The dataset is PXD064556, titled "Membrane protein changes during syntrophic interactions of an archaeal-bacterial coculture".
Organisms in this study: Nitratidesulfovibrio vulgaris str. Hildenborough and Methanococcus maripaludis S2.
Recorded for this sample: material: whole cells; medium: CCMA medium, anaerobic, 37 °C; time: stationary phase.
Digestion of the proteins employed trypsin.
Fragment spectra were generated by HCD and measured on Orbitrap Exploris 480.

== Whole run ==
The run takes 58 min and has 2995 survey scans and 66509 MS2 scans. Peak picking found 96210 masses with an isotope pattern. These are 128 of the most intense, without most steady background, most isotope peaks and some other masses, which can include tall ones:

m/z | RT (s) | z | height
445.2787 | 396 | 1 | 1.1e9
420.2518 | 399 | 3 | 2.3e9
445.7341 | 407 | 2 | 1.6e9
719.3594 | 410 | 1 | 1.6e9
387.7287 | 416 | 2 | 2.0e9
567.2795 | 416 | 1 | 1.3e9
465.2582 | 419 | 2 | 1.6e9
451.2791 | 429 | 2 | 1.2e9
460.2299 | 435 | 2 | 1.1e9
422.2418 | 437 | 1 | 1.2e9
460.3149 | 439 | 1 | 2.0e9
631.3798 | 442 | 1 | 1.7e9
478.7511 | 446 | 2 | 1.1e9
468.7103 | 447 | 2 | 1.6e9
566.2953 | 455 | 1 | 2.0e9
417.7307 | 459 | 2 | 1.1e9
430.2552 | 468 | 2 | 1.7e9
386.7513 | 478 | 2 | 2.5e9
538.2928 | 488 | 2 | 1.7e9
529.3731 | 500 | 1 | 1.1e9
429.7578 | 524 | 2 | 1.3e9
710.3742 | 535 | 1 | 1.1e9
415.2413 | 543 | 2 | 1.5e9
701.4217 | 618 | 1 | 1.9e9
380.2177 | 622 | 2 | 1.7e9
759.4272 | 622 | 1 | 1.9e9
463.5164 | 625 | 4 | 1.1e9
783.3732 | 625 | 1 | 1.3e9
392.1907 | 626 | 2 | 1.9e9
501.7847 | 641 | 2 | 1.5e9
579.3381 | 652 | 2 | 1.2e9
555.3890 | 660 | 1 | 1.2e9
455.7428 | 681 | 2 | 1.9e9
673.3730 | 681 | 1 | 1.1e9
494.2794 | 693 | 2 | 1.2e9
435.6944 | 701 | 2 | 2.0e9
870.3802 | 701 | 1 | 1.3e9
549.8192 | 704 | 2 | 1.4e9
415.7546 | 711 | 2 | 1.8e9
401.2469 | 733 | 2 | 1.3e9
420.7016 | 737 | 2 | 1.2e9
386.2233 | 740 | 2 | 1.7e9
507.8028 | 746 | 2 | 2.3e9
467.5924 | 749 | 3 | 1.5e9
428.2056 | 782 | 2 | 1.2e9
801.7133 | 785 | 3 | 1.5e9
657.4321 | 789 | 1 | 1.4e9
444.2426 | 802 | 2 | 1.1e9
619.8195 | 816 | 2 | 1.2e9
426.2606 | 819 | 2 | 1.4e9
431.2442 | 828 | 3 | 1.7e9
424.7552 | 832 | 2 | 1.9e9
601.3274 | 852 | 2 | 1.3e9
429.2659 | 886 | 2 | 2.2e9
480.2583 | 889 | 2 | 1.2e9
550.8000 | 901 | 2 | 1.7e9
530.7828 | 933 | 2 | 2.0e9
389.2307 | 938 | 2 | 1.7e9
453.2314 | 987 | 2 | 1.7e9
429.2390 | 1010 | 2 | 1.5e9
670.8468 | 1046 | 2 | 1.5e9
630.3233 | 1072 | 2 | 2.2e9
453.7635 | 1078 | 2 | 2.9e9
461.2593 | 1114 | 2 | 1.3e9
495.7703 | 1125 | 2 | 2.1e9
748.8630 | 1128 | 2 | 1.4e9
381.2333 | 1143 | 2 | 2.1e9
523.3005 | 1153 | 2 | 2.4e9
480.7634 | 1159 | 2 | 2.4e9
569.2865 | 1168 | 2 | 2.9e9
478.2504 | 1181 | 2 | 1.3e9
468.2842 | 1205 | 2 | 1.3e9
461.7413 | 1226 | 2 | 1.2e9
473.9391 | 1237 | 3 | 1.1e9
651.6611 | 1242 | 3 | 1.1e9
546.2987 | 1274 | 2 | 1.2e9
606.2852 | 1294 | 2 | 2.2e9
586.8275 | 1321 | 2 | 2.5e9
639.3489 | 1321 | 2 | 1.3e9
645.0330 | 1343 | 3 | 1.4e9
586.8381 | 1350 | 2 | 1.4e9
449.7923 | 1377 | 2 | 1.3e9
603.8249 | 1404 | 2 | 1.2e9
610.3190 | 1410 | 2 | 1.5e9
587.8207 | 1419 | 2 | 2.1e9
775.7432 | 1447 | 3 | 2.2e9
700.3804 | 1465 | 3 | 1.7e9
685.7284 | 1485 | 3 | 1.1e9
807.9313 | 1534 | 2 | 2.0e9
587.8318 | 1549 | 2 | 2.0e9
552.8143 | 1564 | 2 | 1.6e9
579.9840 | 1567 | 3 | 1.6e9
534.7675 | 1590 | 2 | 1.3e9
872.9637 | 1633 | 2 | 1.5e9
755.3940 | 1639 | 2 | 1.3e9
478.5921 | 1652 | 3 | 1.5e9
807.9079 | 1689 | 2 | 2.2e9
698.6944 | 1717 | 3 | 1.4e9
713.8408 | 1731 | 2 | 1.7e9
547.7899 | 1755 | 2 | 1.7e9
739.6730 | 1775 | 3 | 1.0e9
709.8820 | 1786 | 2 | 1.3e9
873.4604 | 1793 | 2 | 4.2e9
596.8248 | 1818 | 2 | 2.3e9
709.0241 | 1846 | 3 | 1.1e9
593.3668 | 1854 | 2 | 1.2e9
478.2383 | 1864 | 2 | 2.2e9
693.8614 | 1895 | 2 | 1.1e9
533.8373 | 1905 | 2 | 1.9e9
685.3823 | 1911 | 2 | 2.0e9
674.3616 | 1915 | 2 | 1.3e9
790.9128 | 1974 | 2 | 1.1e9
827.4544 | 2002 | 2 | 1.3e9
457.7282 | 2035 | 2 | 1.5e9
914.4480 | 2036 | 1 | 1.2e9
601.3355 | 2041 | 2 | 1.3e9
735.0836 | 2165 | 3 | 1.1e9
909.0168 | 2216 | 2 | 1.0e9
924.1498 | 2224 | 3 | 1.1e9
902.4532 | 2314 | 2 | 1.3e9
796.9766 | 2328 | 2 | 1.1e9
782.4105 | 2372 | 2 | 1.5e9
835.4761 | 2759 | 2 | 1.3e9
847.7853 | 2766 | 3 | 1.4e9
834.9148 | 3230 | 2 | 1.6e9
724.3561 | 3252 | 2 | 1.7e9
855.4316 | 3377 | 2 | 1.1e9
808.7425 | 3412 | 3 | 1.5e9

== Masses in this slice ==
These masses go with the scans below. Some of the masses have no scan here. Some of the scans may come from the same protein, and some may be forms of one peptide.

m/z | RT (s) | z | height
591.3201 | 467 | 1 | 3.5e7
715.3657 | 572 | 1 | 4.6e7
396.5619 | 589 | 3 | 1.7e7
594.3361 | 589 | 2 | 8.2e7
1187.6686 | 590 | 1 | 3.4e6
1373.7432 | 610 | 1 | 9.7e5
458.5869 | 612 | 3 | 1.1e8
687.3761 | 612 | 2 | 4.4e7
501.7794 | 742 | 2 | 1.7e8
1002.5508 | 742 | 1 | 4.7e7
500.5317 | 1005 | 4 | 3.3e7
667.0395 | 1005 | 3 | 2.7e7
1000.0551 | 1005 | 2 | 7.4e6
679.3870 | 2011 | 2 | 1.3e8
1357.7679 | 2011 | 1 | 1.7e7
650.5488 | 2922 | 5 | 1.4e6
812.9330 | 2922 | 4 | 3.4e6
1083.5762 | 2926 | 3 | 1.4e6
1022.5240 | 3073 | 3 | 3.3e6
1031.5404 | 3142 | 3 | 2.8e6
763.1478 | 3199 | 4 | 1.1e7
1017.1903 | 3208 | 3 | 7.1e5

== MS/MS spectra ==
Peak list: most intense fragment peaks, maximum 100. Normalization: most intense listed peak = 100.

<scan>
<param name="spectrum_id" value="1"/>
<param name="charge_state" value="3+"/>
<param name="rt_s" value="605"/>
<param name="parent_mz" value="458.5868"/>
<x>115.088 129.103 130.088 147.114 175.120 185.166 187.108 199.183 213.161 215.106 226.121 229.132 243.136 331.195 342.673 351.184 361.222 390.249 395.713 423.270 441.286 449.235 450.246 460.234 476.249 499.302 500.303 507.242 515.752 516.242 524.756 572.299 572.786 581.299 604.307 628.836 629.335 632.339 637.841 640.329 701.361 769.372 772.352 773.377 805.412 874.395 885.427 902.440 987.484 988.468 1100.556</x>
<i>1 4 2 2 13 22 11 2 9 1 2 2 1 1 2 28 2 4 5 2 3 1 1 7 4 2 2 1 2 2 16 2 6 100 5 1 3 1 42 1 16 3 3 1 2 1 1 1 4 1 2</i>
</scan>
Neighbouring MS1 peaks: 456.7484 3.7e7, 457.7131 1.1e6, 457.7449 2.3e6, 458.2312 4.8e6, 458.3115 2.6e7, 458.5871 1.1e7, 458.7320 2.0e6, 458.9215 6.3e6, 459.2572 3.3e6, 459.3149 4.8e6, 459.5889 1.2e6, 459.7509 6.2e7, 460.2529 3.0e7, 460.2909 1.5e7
Peaks accounted for:
y1: 175.120
y3: 390.249
y5^2+: 331.195
y6^2+: 395.713
y7^2+: 460.234
y8^2+: 524.756
y9^2+: 581.299
y10^2+: 637.841
b2: 213.161
y7-NH3: 902.440
y8-H2O^2+: 515.752
y8-NH3^2+: 516.242
y9-H2O^2+: 572.299
y9-NH3^2+: 572.786
y10-H2O^2+: 628.836
a2: 185.166
int. LE: 243.136
Matches:
* VLLEEERDSKR - 99%
Likely co-fragmented peptide: DVPQDSVR, 2+, precursor 458.23. Ions: y3 361.222, y4 476.249, y5 604.307, y6 701.361

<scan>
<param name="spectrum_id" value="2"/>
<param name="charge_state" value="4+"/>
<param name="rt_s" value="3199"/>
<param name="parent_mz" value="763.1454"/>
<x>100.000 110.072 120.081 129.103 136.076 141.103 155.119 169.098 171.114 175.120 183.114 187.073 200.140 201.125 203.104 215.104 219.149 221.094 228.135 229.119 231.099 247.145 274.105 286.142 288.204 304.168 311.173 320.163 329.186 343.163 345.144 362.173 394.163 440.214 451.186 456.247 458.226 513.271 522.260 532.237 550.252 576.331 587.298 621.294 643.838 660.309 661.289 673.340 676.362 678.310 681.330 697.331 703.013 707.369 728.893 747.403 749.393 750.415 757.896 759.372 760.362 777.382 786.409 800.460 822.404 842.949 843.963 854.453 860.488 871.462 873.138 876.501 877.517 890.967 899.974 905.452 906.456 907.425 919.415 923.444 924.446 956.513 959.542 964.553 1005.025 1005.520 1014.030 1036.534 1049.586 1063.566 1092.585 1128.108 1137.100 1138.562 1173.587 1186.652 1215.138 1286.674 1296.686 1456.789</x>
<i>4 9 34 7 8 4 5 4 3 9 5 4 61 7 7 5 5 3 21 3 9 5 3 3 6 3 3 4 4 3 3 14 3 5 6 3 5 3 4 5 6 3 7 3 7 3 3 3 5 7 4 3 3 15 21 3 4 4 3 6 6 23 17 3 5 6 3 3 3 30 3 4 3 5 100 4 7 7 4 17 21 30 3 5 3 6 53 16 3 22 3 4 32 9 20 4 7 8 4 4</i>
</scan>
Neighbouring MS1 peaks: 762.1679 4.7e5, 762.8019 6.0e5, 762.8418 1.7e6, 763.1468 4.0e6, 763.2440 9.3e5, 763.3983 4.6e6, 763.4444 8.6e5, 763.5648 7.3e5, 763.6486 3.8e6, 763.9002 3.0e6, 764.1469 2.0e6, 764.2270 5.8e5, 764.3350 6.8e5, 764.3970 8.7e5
Peaks accounted for:
y1: 175.120
y4: 576.331
y5: 707.369
y6: 822.404
y7: 923.444
y8: 1036.534
y9: 1173.587
y9^2+: 587.298
y10: 1286.674
y10^2+: 643.838
y12: 1456.789
y12^2+: 728.893
y13^2+: 786.409
y14^2+: 842.949
y15^2+: 871.462
y16^2+: 899.974
y17^2+: 956.513
y18^2+: 1014.030
y18^3+: 676.362
y19^2+: 1063.566
y20^2+: 1137.100
y22^2+: 1215.138
y23^2+: 1296.686
b2: 228.135
b3: 329.186
b4: 458.226
b5: 621.294
b6: 678.310
b7: 777.382
b8: 924.446
b10: 1138.562
y16-H2O^2+: 890.967
y18-H2O^2+: 1005.025
y20-H2O^2+: 1128.108
b3-H2O: 311.173
b4-H2O: 440.214
b6-H2O: 660.309
b6-NH3: 661.289
b7-H2O: 759.372
b7-NH3: 760.362
b8-H2O: 906.456
b8-NH3: 907.425
b9-H2O: 1005.520
a2: 200.140
int. LG: 171.114
int. DL-CO: 201.125
int. TE-CO: 203.104
int. VD: 215.104
int. VF-CO: 219.149
int. YG: 221.094
int. DL: 229.119
int. TE: 231.099
int. VF: 247.145
int. DLG: 286.142
int. GVF: 304.168
int. YGV: 320.163
int. DLGG: 343.163
int. FVD: 362.173
int. TEY: 394.163
int. TEYG: 451.186
imm(H): 110.072
imm(F): 120.081
imm(Y): 136.076
Matches:
* NITEYGVFVDLGGLDGLLHITDMSWKR - 99%

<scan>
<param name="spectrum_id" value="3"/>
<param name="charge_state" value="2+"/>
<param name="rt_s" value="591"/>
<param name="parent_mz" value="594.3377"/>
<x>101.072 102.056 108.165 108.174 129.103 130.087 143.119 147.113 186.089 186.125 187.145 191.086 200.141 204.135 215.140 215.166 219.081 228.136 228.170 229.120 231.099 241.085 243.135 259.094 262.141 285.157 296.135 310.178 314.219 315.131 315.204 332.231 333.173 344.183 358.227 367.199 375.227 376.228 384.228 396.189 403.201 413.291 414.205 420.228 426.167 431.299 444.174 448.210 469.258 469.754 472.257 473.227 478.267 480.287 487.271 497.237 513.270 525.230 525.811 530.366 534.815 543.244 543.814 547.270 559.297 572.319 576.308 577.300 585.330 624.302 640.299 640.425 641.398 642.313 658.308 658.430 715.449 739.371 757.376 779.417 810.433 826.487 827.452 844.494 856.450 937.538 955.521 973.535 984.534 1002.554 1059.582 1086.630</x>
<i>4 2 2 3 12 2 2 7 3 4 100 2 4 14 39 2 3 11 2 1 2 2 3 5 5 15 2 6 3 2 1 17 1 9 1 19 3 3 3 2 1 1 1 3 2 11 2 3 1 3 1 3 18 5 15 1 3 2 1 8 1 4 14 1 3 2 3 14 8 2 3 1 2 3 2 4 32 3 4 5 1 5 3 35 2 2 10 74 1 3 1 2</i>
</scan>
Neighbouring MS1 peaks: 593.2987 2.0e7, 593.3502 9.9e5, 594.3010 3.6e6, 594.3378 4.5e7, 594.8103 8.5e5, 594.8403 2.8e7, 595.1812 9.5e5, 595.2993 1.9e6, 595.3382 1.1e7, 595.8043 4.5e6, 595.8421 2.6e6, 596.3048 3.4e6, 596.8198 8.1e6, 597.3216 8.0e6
Peaks accounted for:
y1: 147.113
y2: 204.135
y3: 332.231
y4: 431.299
y5: 530.366
y6: 658.430
y7: 715.449
y7^2+: 358.227
y8: 844.494
y9: 973.535
y9^2+: 487.271
y10: 1086.630
y10^2+: 543.814
b2: 215.140
b3: 344.183
b4: 473.227
b6: 658.308
b7: 757.376
b8: 856.450
b9: 984.534
y1-H2O: 129.103
y1-NH3: 130.087
y2-H2O: 186.125
y3-H2O: 314.219
y3-NH3: 315.204
y4-H2O: 413.291
y6-NH3: 641.398
y8-H2O: 826.487
y9-H2O: 955.521
y9-H2O^2+: 478.267
b6-H2O: 640.299
b7-H2O: 739.371
a2: 187.145
precursor-H2O^2+: 585.330
int. GQ: 186.089
int. QV-CO: 200.141
int. QV: 228.136
int. VK: 228.170
int. EE-CO: 231.099
int. EE-H2O: 241.085
int. LE: 243.135
int. EE: 259.094
int. GQV: 285.157
int. EGQ: 315.131
int. GQVV: 384.228
int. EEGQ: 444.174
imm(Q): 101.072
imm(E): 102.056
Matches:
* TLEEGQVVKGK - 99%

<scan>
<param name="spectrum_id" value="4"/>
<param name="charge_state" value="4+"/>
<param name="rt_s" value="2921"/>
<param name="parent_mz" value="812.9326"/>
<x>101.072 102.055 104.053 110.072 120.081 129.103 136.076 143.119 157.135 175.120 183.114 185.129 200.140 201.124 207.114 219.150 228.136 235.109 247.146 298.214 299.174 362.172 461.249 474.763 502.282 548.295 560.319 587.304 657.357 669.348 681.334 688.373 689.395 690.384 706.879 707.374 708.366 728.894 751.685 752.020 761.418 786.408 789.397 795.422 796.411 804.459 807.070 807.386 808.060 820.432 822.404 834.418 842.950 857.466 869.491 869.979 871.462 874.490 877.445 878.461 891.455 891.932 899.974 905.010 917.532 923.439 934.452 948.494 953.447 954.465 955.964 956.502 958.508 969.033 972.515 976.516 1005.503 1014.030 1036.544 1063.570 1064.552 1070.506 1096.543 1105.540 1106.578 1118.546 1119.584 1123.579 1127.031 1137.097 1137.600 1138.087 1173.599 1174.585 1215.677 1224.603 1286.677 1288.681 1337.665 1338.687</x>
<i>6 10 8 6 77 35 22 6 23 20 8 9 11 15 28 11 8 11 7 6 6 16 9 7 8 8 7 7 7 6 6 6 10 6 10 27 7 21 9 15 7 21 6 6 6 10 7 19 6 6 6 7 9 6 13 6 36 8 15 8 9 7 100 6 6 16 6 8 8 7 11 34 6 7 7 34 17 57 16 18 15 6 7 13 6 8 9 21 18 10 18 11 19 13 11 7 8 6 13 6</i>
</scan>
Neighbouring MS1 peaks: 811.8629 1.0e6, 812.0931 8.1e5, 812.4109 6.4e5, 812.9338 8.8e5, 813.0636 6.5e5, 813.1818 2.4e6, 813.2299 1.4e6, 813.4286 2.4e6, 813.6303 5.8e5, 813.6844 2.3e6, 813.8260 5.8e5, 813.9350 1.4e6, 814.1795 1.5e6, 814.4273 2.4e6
Compared with scan 2, this peptide measures about 199.15 Da heavier. Recurring here: that scan's y13^2+, y14^2+, y15^2+, y16^2+, y17^2+, y18^2+, y19^2+ and y20^2+. Moved by the same mass: that scan's b5 to 820.432 (b7 here), b6 to 877.445 (b8 here), b7 to 976.516 (b9 here), b8 to 1123.579 (b10 here).
Peaks accounted for:
y1: 175.120
y5: 707.374
y6: 822.404
y7: 923.439
y8: 1036.544
y9: 1173.599
y9^2+: 587.304
y10: 1286.677
y12^2+: 728.894
y13^2+: 786.408
y14^2+: 842.950
y15^2+: 871.462
y16^2+: 899.974
y17^2+: 956.502
y18^2+: 1014.030
y19^2+: 1063.570
y20^2+: 1137.097
b2: 200.140
b6: 657.357
b7: 820.432
b8: 877.445
b9: 976.516
b10: 1123.579
b12: 1337.665
b12^2+: 669.348
y14-NH3^2+: 834.418
y16-NH3^2+: 891.455
y18-NH3^2+: 1005.503
b2-NH3: 183.114
b9-H2O: 958.508
b10-NH3: 1106.578
int. VF-CO: 219.150
int. NI: 228.136
int. VF: 247.146
int. FVD: 362.172
imm(E): 102.055
imm(M): 104.053
imm(H): 110.072
imm(F): 120.081
imm(Y): 136.076
y20^2+ isotope: 1137.600
Matches:
* AKNITEYGVFVDLGGLDGLLHITDMSWKR - 99%

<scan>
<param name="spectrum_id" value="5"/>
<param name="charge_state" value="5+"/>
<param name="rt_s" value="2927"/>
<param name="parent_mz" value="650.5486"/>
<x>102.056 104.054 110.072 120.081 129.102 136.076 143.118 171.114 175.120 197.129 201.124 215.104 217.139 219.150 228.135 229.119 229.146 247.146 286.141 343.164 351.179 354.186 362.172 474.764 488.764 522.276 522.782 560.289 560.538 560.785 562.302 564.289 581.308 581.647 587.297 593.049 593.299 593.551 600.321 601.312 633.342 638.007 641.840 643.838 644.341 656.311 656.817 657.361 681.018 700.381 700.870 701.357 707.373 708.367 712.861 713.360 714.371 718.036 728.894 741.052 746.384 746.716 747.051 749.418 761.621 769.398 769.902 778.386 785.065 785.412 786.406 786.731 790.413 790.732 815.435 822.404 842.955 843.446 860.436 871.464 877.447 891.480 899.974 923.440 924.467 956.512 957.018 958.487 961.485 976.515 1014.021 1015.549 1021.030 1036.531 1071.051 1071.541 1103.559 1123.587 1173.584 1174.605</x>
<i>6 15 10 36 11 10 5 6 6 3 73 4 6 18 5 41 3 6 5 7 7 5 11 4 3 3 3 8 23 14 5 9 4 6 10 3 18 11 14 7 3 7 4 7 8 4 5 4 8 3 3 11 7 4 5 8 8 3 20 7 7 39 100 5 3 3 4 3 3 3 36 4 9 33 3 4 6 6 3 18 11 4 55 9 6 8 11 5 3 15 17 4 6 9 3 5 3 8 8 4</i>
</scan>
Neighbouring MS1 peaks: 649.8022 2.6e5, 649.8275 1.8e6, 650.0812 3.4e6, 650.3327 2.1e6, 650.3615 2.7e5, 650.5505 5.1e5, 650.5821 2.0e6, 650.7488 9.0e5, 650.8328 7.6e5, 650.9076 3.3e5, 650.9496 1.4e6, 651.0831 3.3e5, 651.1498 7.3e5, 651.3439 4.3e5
The same neutral mass as scan 4, at another charge and at about the same time. Recurring here: that scan's y9^2+, y12^2+, y13^2+, y14^2+, y15^2+, y16^2+, y17^2+ and y18^2+.
Peaks accounted for:
y1: 175.120
y5: 707.373
y5^2+: 354.186
y6: 822.404
y7: 923.440
y8: 1036.531
y9: 1173.584
y9^2+: 587.297
y10^2+: 643.838
y11^2+: 700.381
y12^2+: 728.894
y13^2+: 786.406
y14^2+: 842.955
y15^2+: 871.464
y15^3+: 581.308
y16^2+: 899.974
y16^3+: 600.321
y17^2+: 956.512
y17^3+: 638.007
y18^2+: 1014.021
b6: 657.361
b8: 877.447
b9: 976.515
b9^2+: 488.764
b10: 1123.587
b10^2+: 562.302
b8-NH3: 860.436
b9-H2O: 958.487
int. LGG: 228.135
int. DLG: 286.141
int. DLGG: 343.164
int. FVD: 362.172
imm(E): 102.056
imm(M): 104.054
imm(H): 110.072
imm(F): 120.081
imm(Y): 136.076
y15^3+ isotope: 581.647
y10^2+ isotope: 644.341
y17^2+ isotope: 957.018
Matches:
* AKNITEYGVFVDLGGLDGLLHITDMSWKR - 99%

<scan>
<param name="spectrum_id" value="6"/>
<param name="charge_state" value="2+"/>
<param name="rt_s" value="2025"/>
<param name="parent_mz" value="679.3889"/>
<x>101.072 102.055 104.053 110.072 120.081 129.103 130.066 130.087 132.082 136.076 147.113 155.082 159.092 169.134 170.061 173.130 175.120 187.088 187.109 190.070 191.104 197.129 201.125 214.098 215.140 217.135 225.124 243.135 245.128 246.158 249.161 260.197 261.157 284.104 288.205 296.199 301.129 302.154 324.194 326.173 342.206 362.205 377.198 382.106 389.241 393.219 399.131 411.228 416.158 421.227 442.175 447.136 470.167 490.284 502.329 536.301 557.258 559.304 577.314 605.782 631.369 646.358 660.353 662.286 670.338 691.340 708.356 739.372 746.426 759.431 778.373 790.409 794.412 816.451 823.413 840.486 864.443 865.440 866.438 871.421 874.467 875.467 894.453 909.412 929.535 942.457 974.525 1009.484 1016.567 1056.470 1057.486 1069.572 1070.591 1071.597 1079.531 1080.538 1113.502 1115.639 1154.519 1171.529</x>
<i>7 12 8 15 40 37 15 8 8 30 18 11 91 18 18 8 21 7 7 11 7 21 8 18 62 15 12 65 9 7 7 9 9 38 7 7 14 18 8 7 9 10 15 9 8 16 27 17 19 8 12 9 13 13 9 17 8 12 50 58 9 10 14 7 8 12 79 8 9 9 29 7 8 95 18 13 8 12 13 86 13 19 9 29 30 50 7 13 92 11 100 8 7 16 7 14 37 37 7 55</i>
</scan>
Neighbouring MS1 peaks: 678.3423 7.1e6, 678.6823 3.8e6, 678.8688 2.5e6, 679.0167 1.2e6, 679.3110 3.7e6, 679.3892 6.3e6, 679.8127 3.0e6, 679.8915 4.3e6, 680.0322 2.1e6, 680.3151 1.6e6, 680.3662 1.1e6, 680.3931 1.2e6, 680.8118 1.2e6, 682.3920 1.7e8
Peaks accounted for:
y1: 147.113
y2: 260.197
y3: 389.241
y4: 502.329
y5: 631.369
y6: 759.431
y7: 816.451
y8: 929.535
y9: 1016.567
y10: 1115.639
b2: 243.135
b3: 342.206
y1-H2O: 129.103
y1-NH3: 130.087
b2-H2O: 225.124
b3-H2O: 324.194
b4-H2O: 411.228
a1: 102.055
a2: 215.140
imm(Q): 101.072
Matches:
* ELVSLGQELELK - 99%
Likely co-fragmented peptide: WNDAYMSLMAR, 2+, precursor 679.31. Ions: y1 175.120, y2 246.158, b2 301.129, y3 377.198, b3 416.158, y4 490.284, y5 577.314, y6 708.356, y7 871.421, y8 942.457, y9 1057.486, y10 1171.529

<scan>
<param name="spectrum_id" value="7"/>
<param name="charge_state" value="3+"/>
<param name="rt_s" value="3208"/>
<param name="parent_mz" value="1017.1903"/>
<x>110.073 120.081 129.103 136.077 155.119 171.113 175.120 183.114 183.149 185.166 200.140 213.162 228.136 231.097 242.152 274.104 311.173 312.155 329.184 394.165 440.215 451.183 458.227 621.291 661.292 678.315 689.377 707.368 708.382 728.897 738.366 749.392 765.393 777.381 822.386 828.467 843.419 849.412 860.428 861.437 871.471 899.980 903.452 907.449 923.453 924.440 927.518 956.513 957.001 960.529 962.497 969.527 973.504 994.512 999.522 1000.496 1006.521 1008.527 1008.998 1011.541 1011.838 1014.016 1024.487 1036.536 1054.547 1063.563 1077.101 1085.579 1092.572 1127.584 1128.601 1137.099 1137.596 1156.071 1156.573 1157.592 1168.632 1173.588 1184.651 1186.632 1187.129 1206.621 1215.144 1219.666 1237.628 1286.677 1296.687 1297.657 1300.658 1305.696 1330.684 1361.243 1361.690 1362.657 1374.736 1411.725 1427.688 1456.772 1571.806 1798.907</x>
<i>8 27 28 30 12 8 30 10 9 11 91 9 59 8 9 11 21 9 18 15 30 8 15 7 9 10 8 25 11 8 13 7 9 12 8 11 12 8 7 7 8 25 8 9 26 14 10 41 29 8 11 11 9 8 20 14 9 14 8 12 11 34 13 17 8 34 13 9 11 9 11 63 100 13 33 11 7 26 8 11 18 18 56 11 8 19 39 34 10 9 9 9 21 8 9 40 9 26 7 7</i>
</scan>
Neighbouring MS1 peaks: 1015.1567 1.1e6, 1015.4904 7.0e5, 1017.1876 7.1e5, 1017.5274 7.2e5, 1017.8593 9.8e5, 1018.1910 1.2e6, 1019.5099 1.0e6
The same neutral mass as scan 2, in a different charge state and at about the same time. The peaks in common include that scan's y15^2+, y16^2+, y17^2+, y18^2+, y19^2+, y20^2+, y22^2+ and y23^2+.
Peaks accounted for:
y1: 175.120
y5: 707.368
y6: 822.386
y7: 923.453
y8: 1036.536
y9: 1173.588
y10: 1286.677
y12: 1456.772
y12^2+: 728.897
y13: 1571.806
y15^2+: 871.471
y16^2+: 899.980
y17^2+: 956.513
y18^2+: 1014.016
y19^2+: 1063.563
y20^2+: 1137.099
y21^2+: 1186.632
y22^2+: 1215.144
y23^2+: 1296.687
y25^2+: 1411.725
b2: 228.136
b3: 329.184
b4: 458.227
b5: 621.291
b6: 678.315
b7: 777.381
b8: 924.440
b23^2+: 1237.628
y9-NH3: 1156.573
y19-H2O^2+: 1054.547
y20-NH3^2+: 1128.601
y22-NH3^2+: 1206.621
b3-H2O: 311.173
b3-NH3: 312.155
b4-H2O: 440.215
b6-NH3: 661.292
a2: 200.140
a7: 749.392
int. LG: 171.113
int. TE: 231.097
int. TEY: 394.165
int. TEYG: 451.183
imm(H): 110.073
imm(F): 120.081
imm(Y): 136.077
y20^2+ isotope: 1137.596
y21^2+ isotope: 1187.129
Matches:
* NITEYGVFVDLGGLDGLLHITDMSWKR - 99%

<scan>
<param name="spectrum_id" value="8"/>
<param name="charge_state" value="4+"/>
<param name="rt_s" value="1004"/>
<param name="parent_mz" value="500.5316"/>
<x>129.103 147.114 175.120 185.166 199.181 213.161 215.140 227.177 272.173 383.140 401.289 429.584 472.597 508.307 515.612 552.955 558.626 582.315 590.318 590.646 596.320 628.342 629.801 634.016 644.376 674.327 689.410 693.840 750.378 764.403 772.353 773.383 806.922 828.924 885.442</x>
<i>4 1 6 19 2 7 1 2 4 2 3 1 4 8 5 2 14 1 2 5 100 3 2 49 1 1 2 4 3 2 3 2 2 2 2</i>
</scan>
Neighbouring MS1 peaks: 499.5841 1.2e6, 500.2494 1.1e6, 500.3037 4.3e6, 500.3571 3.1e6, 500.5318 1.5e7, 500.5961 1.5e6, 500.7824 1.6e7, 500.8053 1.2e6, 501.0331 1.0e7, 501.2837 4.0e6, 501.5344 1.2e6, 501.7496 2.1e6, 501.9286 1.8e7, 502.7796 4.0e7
Peaks accounted for:
y1: 175.120
y3: 401.289
y5: 644.376
y8^2+: 508.307
y10^3+: 429.584
y11^3+: 472.597
y12^3+: 515.612
y13^3+: 558.626
y14^3+: 596.320
y15^3+: 634.016
b2: 213.161
y12-NH3^2+: 764.403
y13-NH3^2+: 828.924
a2: 185.166
int. LL-CO: 199.181
int. LL: 227.177
Matches:
* VLLEEERDSKRQDLLR - 99%

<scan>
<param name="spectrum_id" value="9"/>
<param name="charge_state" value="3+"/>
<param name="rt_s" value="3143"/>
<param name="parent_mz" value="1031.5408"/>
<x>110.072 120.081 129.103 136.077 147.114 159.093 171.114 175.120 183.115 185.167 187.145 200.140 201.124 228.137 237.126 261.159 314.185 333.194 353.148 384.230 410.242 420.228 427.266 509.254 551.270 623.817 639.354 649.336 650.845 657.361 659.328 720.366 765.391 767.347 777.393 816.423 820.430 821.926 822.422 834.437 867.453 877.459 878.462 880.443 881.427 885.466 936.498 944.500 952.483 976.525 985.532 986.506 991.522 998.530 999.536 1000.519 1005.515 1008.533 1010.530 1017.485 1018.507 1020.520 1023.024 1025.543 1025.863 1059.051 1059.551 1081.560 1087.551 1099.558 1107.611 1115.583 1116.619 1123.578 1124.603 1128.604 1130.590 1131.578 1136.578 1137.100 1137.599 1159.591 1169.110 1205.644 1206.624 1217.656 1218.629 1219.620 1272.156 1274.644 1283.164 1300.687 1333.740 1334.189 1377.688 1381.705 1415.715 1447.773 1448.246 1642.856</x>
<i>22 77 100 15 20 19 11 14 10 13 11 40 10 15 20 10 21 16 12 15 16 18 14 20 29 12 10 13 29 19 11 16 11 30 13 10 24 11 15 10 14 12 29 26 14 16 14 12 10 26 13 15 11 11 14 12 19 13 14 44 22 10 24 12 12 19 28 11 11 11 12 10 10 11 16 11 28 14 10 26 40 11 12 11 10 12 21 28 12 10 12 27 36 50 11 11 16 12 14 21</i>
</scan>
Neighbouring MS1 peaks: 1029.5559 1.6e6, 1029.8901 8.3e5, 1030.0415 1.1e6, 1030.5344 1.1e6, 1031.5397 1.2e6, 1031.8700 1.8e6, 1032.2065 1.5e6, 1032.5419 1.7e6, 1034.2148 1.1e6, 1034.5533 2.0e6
Relative to scan 4, this peptide measures about 156.10 Da lighter. The peaks in common include that scan's b2, b6, b7, b8, b9 and b10. Shifted by that mass, divided by the ion's charge: scan 4's y5 to 551.270 (y4 here), y7 to 767.347 (y6 here), y8 to 880.443 (y7 here), y9 to 1017.485 (y8 here), y9^2+ to 509.254 (y8^2+ here).
Peaks accounted for:
y1: 147.114
y2: 333.194
y3: 420.228
y4: 551.270
y6: 767.347
y7: 880.443
y8: 1017.485
y8^2+: 509.254
y9: 1130.590
y11: 1300.687
y11^2+: 650.845
y12: 1415.715
y15: 1642.856
y15^2+: 821.926
y16^2+: 878.462
y18^2+: 985.532
y19^2+: 1059.051
y21^2+: 1137.100
y22^2+: 1218.629
y23^2+: 1283.164
b2: 200.140
b3: 314.185
b4: 427.266
b6: 657.361
b7: 820.430
b8: 877.459
b9: 976.525
b10: 1123.578
y1-H2O: 129.103
y21-NH3^2+: 1128.604
y23-NH3^2+: 1274.644
y25-NH3^2+: 1381.705
b2-NH3: 183.115
b4-NH3: 410.242
b6-H2O: 639.354
b23-NH3^2+: 1205.644
precursor-H2O^3+: 1025.543
precursor-NH3^3+: 1025.863
int. LG: 171.114
int. NI: 228.137
imm(H): 110.072
imm(F): 120.081
imm(Y): 136.077
imm(W): 159.093
y15^2+ isotope: 822.422
y19^2+ isotope: 1059.551
y21^2+ isotope: 1137.599
Matches:
* AKNITEYGVFVDLGGLDGLLHITDMSWK - 99%

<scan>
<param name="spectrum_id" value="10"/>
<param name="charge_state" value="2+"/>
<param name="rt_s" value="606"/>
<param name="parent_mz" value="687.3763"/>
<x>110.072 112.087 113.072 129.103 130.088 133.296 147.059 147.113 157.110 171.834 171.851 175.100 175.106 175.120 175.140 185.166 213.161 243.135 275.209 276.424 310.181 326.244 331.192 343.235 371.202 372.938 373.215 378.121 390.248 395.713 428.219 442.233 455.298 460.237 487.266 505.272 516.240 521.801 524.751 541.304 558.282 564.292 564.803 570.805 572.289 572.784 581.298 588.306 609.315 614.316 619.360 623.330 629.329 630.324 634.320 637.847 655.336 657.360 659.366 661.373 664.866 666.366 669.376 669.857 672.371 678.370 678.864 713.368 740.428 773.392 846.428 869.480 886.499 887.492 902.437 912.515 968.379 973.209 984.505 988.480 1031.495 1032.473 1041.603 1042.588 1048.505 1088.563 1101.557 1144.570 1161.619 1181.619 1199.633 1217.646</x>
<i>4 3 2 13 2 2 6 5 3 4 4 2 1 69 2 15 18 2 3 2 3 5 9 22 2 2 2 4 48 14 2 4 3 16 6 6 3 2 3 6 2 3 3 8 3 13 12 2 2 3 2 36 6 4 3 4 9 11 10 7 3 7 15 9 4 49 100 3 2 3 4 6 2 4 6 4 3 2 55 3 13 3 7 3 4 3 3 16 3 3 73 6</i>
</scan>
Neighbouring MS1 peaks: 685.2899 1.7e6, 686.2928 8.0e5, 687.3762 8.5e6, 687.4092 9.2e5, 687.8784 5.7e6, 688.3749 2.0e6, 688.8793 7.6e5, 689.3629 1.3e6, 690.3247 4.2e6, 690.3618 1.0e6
The same neutral mass as scan 1, at another charge and at about the same time. Recurring here: that scan's y1, y3, y5^2+, y6^2+, y7^2+, y8^2+, y9^2+ and y10^2+.
Peaks accounted for:
y1: 175.120
y3: 390.248
y4: 505.272
y5: 661.373
y5^2+: 331.192
y6^2+: 395.713
y7^2+: 460.237
y8: 1048.505
y8^2+: 524.751
y9^2+: 581.298
y10^2+: 637.847
b2: 213.161
b3: 326.244
b6: 713.368
b7: 869.480
b8: 984.505
b10: 1199.633
y1-H2O: 157.110
y3-NH3: 373.215
y4-H2O: 487.266
y6-NH3: 773.392
y7-NH3: 902.437
y8-NH3: 1031.495
y8-NH3^2+: 516.240
y9-NH3: 1144.570
y9-H2O^2+: 572.289
y9-NH3^2+: 572.784
y10-NH3^2+: 629.329
b10-H2O: 1181.619
a2: 185.166
precursor-H2O^2+: 678.370
precursor-NH3^2+: 678.864
int. LE: 243.135
imm(R-NH3): 112.087
Matches:
* VLLEEERDSKR - 99%

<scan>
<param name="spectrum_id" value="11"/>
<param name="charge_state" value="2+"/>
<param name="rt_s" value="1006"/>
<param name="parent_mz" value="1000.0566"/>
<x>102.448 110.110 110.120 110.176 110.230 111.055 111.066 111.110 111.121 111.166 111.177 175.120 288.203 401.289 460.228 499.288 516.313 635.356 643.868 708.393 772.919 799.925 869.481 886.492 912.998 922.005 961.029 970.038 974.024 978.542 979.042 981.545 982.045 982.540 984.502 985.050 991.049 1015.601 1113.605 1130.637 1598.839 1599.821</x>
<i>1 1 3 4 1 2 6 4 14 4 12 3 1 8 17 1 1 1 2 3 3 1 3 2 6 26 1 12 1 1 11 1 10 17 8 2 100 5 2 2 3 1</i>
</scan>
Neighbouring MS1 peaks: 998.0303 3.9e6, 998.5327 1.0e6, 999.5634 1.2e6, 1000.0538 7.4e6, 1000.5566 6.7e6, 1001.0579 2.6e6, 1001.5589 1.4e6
Compared with scan 1, the neutral mass is about 625.36 Da heavier. Shared peaks include that scan's y1. Shifted by that mass, divided by the ion's charge: scan 1's y3 to 1015.601 (y8 here), y5^2+ to 643.868 (y10^2+ here), y6^2+ to 708.393 (y11^2+ here), y7^2+ to 772.919 (y12^2+ here).
Peaks accounted for:
y1: 175.120
y2: 288.203
y3: 401.289
y4: 516.313
y8: 1015.601
y9: 1130.637
y10^2+: 643.868
y11^2+: 708.393
y12^2+: 772.919
b7: 869.481
b8: 984.502
b13: 1598.839
b13^2+: 799.925
b15^2+: 912.998
y4-NH3: 499.288
y9-NH3: 1113.605
y10-NH3^2+: 635.356
precursor-H2O^2+: 991.049
Matches:
* VLLEEERDSKRQDLLR - 99%

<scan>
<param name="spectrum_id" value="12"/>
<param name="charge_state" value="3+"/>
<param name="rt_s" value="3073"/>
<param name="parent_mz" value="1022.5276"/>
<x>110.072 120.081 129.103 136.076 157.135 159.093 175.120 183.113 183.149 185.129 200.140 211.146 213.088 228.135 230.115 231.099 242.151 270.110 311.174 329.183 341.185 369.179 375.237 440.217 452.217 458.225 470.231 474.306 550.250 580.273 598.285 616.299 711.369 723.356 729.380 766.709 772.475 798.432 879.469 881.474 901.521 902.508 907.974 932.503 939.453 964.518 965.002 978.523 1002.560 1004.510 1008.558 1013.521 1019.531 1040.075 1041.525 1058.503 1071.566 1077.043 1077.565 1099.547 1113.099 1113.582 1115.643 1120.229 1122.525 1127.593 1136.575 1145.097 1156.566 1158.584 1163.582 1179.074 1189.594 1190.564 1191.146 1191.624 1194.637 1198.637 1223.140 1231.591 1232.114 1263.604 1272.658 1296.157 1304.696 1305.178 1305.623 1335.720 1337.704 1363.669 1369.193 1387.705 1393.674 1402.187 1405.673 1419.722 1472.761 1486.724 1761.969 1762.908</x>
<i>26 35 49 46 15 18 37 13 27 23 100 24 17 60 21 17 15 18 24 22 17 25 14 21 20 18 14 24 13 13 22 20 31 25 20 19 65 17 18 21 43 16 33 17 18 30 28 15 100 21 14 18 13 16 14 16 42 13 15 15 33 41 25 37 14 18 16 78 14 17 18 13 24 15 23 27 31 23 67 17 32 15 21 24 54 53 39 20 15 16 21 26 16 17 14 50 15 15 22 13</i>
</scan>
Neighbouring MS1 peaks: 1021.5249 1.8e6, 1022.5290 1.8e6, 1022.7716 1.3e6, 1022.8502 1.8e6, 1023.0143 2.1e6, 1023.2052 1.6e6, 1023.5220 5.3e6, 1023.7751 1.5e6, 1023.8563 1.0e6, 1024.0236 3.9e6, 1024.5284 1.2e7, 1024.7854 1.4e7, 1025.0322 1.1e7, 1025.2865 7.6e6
Relative to scan 2, the neutral mass is about 16.01 Da heavier. The peaks in common include scan 2's b2, b3, b4 and y1. Moved by the same mass, divided by the ion's charge: scan 2's y7 to 939.453, y9 to 1189.594, y15^2+ to 879.469, y16^2+ to 907.974, y17^2+ to 964.518.
Peaks accounted for:
y1: 175.120
y5: 723.356
y7: 939.453
y7^2+: 470.231
y9: 1189.594
y12: 1472.761
y15^2+: 879.469
y16^2+: 907.974
y17^2+: 964.518
y19^2+: 1071.566
y20^2+: 1145.097
y21^2+: 1194.637
y22^2+: 1223.140
y23^2+: 1304.696
y24^2+: 1369.193
y25^2+: 1419.722
b2: 228.135
b3: 329.183
b4: 458.225
y18-NH3^2+: 1013.521
y20-CH4SO^2+: 1113.099
y20-NH3^2+: 1136.575
y22-CH4SO^2+: 1191.146
y23-NH3^2+: 1296.157
b3-H2O: 311.174
b4-H2O: 440.217
b22-NH3^2+: 1163.582
a2: 200.140
imm(H): 110.072
imm(F): 120.081
imm(Y): 136.076
imm(W): 159.093
Matches:
* NITEYGVFVDLGGLDGLLHITDM(ox)SWKR - 99%

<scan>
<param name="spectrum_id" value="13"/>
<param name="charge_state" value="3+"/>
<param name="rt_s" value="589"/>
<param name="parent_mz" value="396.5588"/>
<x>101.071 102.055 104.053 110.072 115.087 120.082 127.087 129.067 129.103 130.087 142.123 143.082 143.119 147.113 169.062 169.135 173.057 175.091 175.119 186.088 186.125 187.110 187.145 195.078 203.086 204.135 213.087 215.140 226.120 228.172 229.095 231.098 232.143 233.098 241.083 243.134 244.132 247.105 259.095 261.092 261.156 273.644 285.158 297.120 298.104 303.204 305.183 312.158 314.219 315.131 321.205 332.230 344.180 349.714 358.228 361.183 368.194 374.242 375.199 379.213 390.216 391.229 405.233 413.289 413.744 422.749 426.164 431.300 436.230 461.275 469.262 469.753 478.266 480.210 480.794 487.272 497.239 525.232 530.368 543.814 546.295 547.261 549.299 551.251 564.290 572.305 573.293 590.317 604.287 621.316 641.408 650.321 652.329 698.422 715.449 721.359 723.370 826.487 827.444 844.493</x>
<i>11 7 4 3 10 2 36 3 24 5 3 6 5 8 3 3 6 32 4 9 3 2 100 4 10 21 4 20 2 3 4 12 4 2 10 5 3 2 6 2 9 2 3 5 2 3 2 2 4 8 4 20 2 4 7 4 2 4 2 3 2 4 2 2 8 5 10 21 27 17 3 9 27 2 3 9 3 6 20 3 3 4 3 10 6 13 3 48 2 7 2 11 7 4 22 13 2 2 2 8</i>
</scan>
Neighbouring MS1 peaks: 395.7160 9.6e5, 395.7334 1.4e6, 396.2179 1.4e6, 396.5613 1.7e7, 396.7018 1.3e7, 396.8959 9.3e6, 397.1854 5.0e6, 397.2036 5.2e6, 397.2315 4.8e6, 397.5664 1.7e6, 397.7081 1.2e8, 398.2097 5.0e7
Same neutral mass as scan 3, at another charge and at about the same time. The peaks in common include that scan's y3, y4, y5, y7, y7^2+, y8, y9^2+ and y10^2+.
Peaks accounted for:
y1: 147.113
y2: 204.135
y3: 332.230
y4: 431.300
y5: 530.368
y7: 715.449
y7^2+: 358.228
y8: 844.493
y8^2+: 422.749
y9^2+: 487.272
y10^2+: 543.814
b2: 215.140
b3: 344.180
y1-H2O: 129.103
y1-NH3: 130.087
y2-H2O: 186.125
y2-NH3: 187.110
y3-H2O: 314.219
y4-H2O: 413.289
y6-NH3^2+: 321.205
y7-NH3: 698.422
y7-NH3^2+: 349.714
y8-H2O: 826.487
y8-H2O^2+: 413.744
y9-H2O^2+: 478.266
a2: 187.145
int. GQV: 285.158
int. EGQ-H2O: 297.120
int. EGQ: 315.131
imm(Q): 101.071
imm(E): 102.055
Matches:
* TLEEGQVVKGK - 90%

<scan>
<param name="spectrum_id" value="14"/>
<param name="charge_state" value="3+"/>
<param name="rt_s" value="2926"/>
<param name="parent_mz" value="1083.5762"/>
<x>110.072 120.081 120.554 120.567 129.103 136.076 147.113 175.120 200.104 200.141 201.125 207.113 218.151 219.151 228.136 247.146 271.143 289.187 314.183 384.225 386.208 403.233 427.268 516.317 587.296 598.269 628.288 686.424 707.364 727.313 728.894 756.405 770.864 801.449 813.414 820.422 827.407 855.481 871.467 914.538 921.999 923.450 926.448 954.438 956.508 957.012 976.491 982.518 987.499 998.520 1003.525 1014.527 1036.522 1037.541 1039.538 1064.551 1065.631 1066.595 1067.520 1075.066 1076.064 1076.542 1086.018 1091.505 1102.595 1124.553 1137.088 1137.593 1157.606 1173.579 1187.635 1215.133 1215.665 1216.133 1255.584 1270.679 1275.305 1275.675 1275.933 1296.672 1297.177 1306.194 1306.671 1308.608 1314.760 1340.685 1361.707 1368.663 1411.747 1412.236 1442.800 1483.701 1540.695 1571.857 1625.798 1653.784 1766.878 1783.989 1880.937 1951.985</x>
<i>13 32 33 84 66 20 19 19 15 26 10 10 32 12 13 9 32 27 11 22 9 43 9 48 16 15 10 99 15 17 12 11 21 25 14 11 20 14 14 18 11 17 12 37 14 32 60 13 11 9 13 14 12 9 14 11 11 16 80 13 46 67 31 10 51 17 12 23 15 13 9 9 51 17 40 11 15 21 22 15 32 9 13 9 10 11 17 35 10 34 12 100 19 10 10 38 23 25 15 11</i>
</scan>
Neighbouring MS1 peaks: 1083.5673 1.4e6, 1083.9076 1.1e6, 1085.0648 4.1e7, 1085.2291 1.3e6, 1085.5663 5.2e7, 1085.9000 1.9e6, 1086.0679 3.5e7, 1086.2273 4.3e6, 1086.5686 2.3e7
The same neutral mass as scan 5, in a different charge state and at about the same time. The peaks in common include that scan's y5, y7, y8, y9, y9^2+, y12^2+, y15^2+ and y17^2+.
Peaks accounted for:
y1: 175.120
y5: 707.364
y7: 923.450
y8: 1036.522
y9: 1173.579
y9^2+: 587.296
y12^2+: 728.894
y15^2+: 871.467
y17^2+: 956.508
y20^2+: 1137.088
y22^2+: 1215.133
y23^2+: 1296.672
b2: 200.141
b3: 314.183
b4: 427.268
b7: 820.422
b9: 976.491
imm(H): 110.072
imm(F): 120.081
imm(Y): 136.076
y17^2+ isotope: 957.012
y20^2+ isotope: 1137.593
y23^2+ isotope: 1297.177
Matches:
* AKNITEYGVFVDLGGLDGLLHITDMSWKR - 99%

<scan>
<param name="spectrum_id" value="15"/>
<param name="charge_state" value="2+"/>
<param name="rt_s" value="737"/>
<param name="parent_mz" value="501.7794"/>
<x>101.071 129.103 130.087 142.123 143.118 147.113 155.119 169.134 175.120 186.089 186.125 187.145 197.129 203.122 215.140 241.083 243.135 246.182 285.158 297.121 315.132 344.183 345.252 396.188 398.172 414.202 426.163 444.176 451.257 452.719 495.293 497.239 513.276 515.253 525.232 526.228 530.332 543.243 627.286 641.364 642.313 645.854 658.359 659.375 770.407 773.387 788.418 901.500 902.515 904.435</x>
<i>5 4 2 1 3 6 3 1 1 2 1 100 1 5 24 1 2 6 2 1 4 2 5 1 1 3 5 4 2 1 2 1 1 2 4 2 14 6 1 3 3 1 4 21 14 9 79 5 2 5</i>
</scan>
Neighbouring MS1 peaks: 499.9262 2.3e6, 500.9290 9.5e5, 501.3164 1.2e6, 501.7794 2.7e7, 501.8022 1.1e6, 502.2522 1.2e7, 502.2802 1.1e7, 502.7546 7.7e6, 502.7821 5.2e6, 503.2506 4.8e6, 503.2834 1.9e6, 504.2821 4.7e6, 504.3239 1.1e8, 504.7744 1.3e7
Relative to scan 13, this peptide measures about 185.11 Da lighter. The peaks in common include that scan's b2, b3 and y1. Shifted by that mass, divided by the ion's charge: scan 13's y4 to 246.182 (y2 here), y5 to 345.252 (y3 here), y7 to 530.332 (y5 here), y8 to 659.375 (y6 here), y10^2+ to 451.257 (y8^2+ here).
Peaks accounted for:
y1: 147.113
y2: 246.182
y3: 345.252
y5: 530.332
y6: 659.375
y7: 788.418
y8: 901.500
y8^2+: 451.257
b2: 215.140
b3: 344.183
y1-H2O: 129.103
y1-NH3: 130.087
y6-H2O: 641.364
y7-H2O: 770.407
b2-H2O: 197.129
a2: 187.145
int. GQ: 186.089
int. LE: 243.135
int. GQV: 285.158
int. EGQ-H2O: 297.121
int. EGQ: 315.132
int. EGQV: 414.202
int. EEGQ: 444.176
imm(Q): 101.071
Matches:
* TLEEGQVVK - 99%

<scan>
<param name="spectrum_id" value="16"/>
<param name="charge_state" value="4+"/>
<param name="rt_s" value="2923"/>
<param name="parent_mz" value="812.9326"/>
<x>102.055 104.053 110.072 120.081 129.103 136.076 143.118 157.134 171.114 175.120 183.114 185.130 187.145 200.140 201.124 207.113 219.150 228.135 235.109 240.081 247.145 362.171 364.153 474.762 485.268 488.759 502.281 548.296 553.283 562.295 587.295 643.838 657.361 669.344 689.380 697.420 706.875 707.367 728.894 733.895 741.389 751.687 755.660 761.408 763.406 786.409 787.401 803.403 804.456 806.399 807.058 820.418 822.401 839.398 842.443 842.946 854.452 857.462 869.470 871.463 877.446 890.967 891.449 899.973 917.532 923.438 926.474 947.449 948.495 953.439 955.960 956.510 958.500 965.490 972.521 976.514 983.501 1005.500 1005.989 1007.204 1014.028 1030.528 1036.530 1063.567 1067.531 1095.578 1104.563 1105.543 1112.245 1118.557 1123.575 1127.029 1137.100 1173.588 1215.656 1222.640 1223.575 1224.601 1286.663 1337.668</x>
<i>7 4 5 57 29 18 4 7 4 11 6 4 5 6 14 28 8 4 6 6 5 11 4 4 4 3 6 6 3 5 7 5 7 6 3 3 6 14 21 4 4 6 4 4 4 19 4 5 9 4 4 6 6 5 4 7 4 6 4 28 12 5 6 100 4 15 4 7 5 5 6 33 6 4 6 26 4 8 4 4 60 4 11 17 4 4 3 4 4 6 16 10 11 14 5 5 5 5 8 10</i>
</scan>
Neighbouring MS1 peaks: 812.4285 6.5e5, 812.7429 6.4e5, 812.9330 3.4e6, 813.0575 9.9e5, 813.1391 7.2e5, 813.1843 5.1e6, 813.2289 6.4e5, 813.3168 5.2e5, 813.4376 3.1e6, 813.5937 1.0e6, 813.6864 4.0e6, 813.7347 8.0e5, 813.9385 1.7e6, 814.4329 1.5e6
Same precursor as scan 4 and at about the same time. The peaks in common include that scan's y13^2+, y14^2+, y15^2+, y16^2+, y17^2+, y18^2+, y19^2+ and y20^2+.
Peaks accounted for:
y1: 175.120
y5: 707.367
y6: 822.401
y7: 923.438
y8: 1036.530
y9: 1173.588
y9^2+: 587.295
y10: 1286.663
y10^2+: 643.838
y12^2+: 728.894
y13^2+: 786.409
y14^2+: 842.946
y15^2+: 871.463
y16^2+: 899.973
y17^2+: 956.510
y18^2+: 1014.028
y19^2+: 1063.567
y20^2+: 1137.100
b2: 200.140
b6: 657.361
b7: 820.418
b8: 877.446
b9: 976.514
b9^2+: 488.759
b10: 1123.575
b10^2+: 562.295
b11: 1222.640
b12: 1337.668
b12^2+: 669.344
y16-H2O^2+: 890.967
y16-NH3^2+: 891.449
y18-NH3^2+: 1005.500
b2-NH3: 183.114
b7-NH3: 803.403
b9-H2O: 958.500
b10-H2O^2+: 553.283
int. LG-CO: 143.118
int. LG: 171.114
int. VF-CO: 219.150
int. NI: 228.135
int. VF: 247.145
int. FVD: 362.171
imm(E): 102.055
imm(M): 104.053
imm(H): 110.072
imm(F): 120.081
imm(Y): 136.076
Matches:
* AKNITEYGVFVDLGGLDGLLHITDMSWKR - 99%

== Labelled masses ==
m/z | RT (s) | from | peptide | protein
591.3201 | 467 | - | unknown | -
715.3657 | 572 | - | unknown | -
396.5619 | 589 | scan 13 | TLEEGQVVKGK | rpsA
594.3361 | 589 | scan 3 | TLEEGQVVKGK | rpsA
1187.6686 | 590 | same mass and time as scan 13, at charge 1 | TLEEGQVVKGK | rpsA
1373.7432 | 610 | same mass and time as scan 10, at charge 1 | VLLEEERDSKR | rpsA
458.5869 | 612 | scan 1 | VLLEEERDSKR | rpsA
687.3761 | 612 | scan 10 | VLLEEERDSKR | rpsA
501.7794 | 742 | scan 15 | TLEEGQVVK | rpsA
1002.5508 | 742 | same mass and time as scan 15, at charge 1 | TLEEGQVVK | rpsA
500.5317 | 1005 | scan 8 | VLLEEERDSKRQDLLR | rpsA
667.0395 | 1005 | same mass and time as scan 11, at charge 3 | VLLEEERDSKRQDLLR | rpsA
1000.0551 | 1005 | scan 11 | VLLEEERDSKRQDLLR | rpsA
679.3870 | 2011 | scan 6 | ELVSLGQELELK | rpsA
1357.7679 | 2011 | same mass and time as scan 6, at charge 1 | ELVSLGQELELK | rpsA
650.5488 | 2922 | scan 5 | AKNITEYGVFVDLGGLDGLLHITDMSWKR | rpsA
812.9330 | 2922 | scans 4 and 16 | AKNITEYGVFVDLGGLDGLLHITDMSWKR | rpsA
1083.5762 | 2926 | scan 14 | AKNITEYGVFVDLGGLDGLLHITDMSWKR | rpsA
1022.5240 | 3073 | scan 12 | NITEYGVFVDLGGLDGLLHITDM(ox)SWKR | rpsA
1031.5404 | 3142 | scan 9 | AKNITEYGVFVDLGGLDGLLHITDMSWK | rpsA
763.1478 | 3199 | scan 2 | NITEYGVFVDLGGLDGLLHITDMSWKR | rpsA
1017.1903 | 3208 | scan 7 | NITEYGVFVDLGGLDGLLHITDMSWKR | rpsA

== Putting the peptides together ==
- Scans 1, 2, 3, 4, 5, 6, 7, 8, 9, 10, 11, 12, 13, 14, 15 and 16: 8 peptides of Small ribosomal subunit protein bS1 (rpsA, Q726F8, Nitratidesulfovibrio vulgaris). These scans cover residues 188-243 and 249-260 of its 577 residues.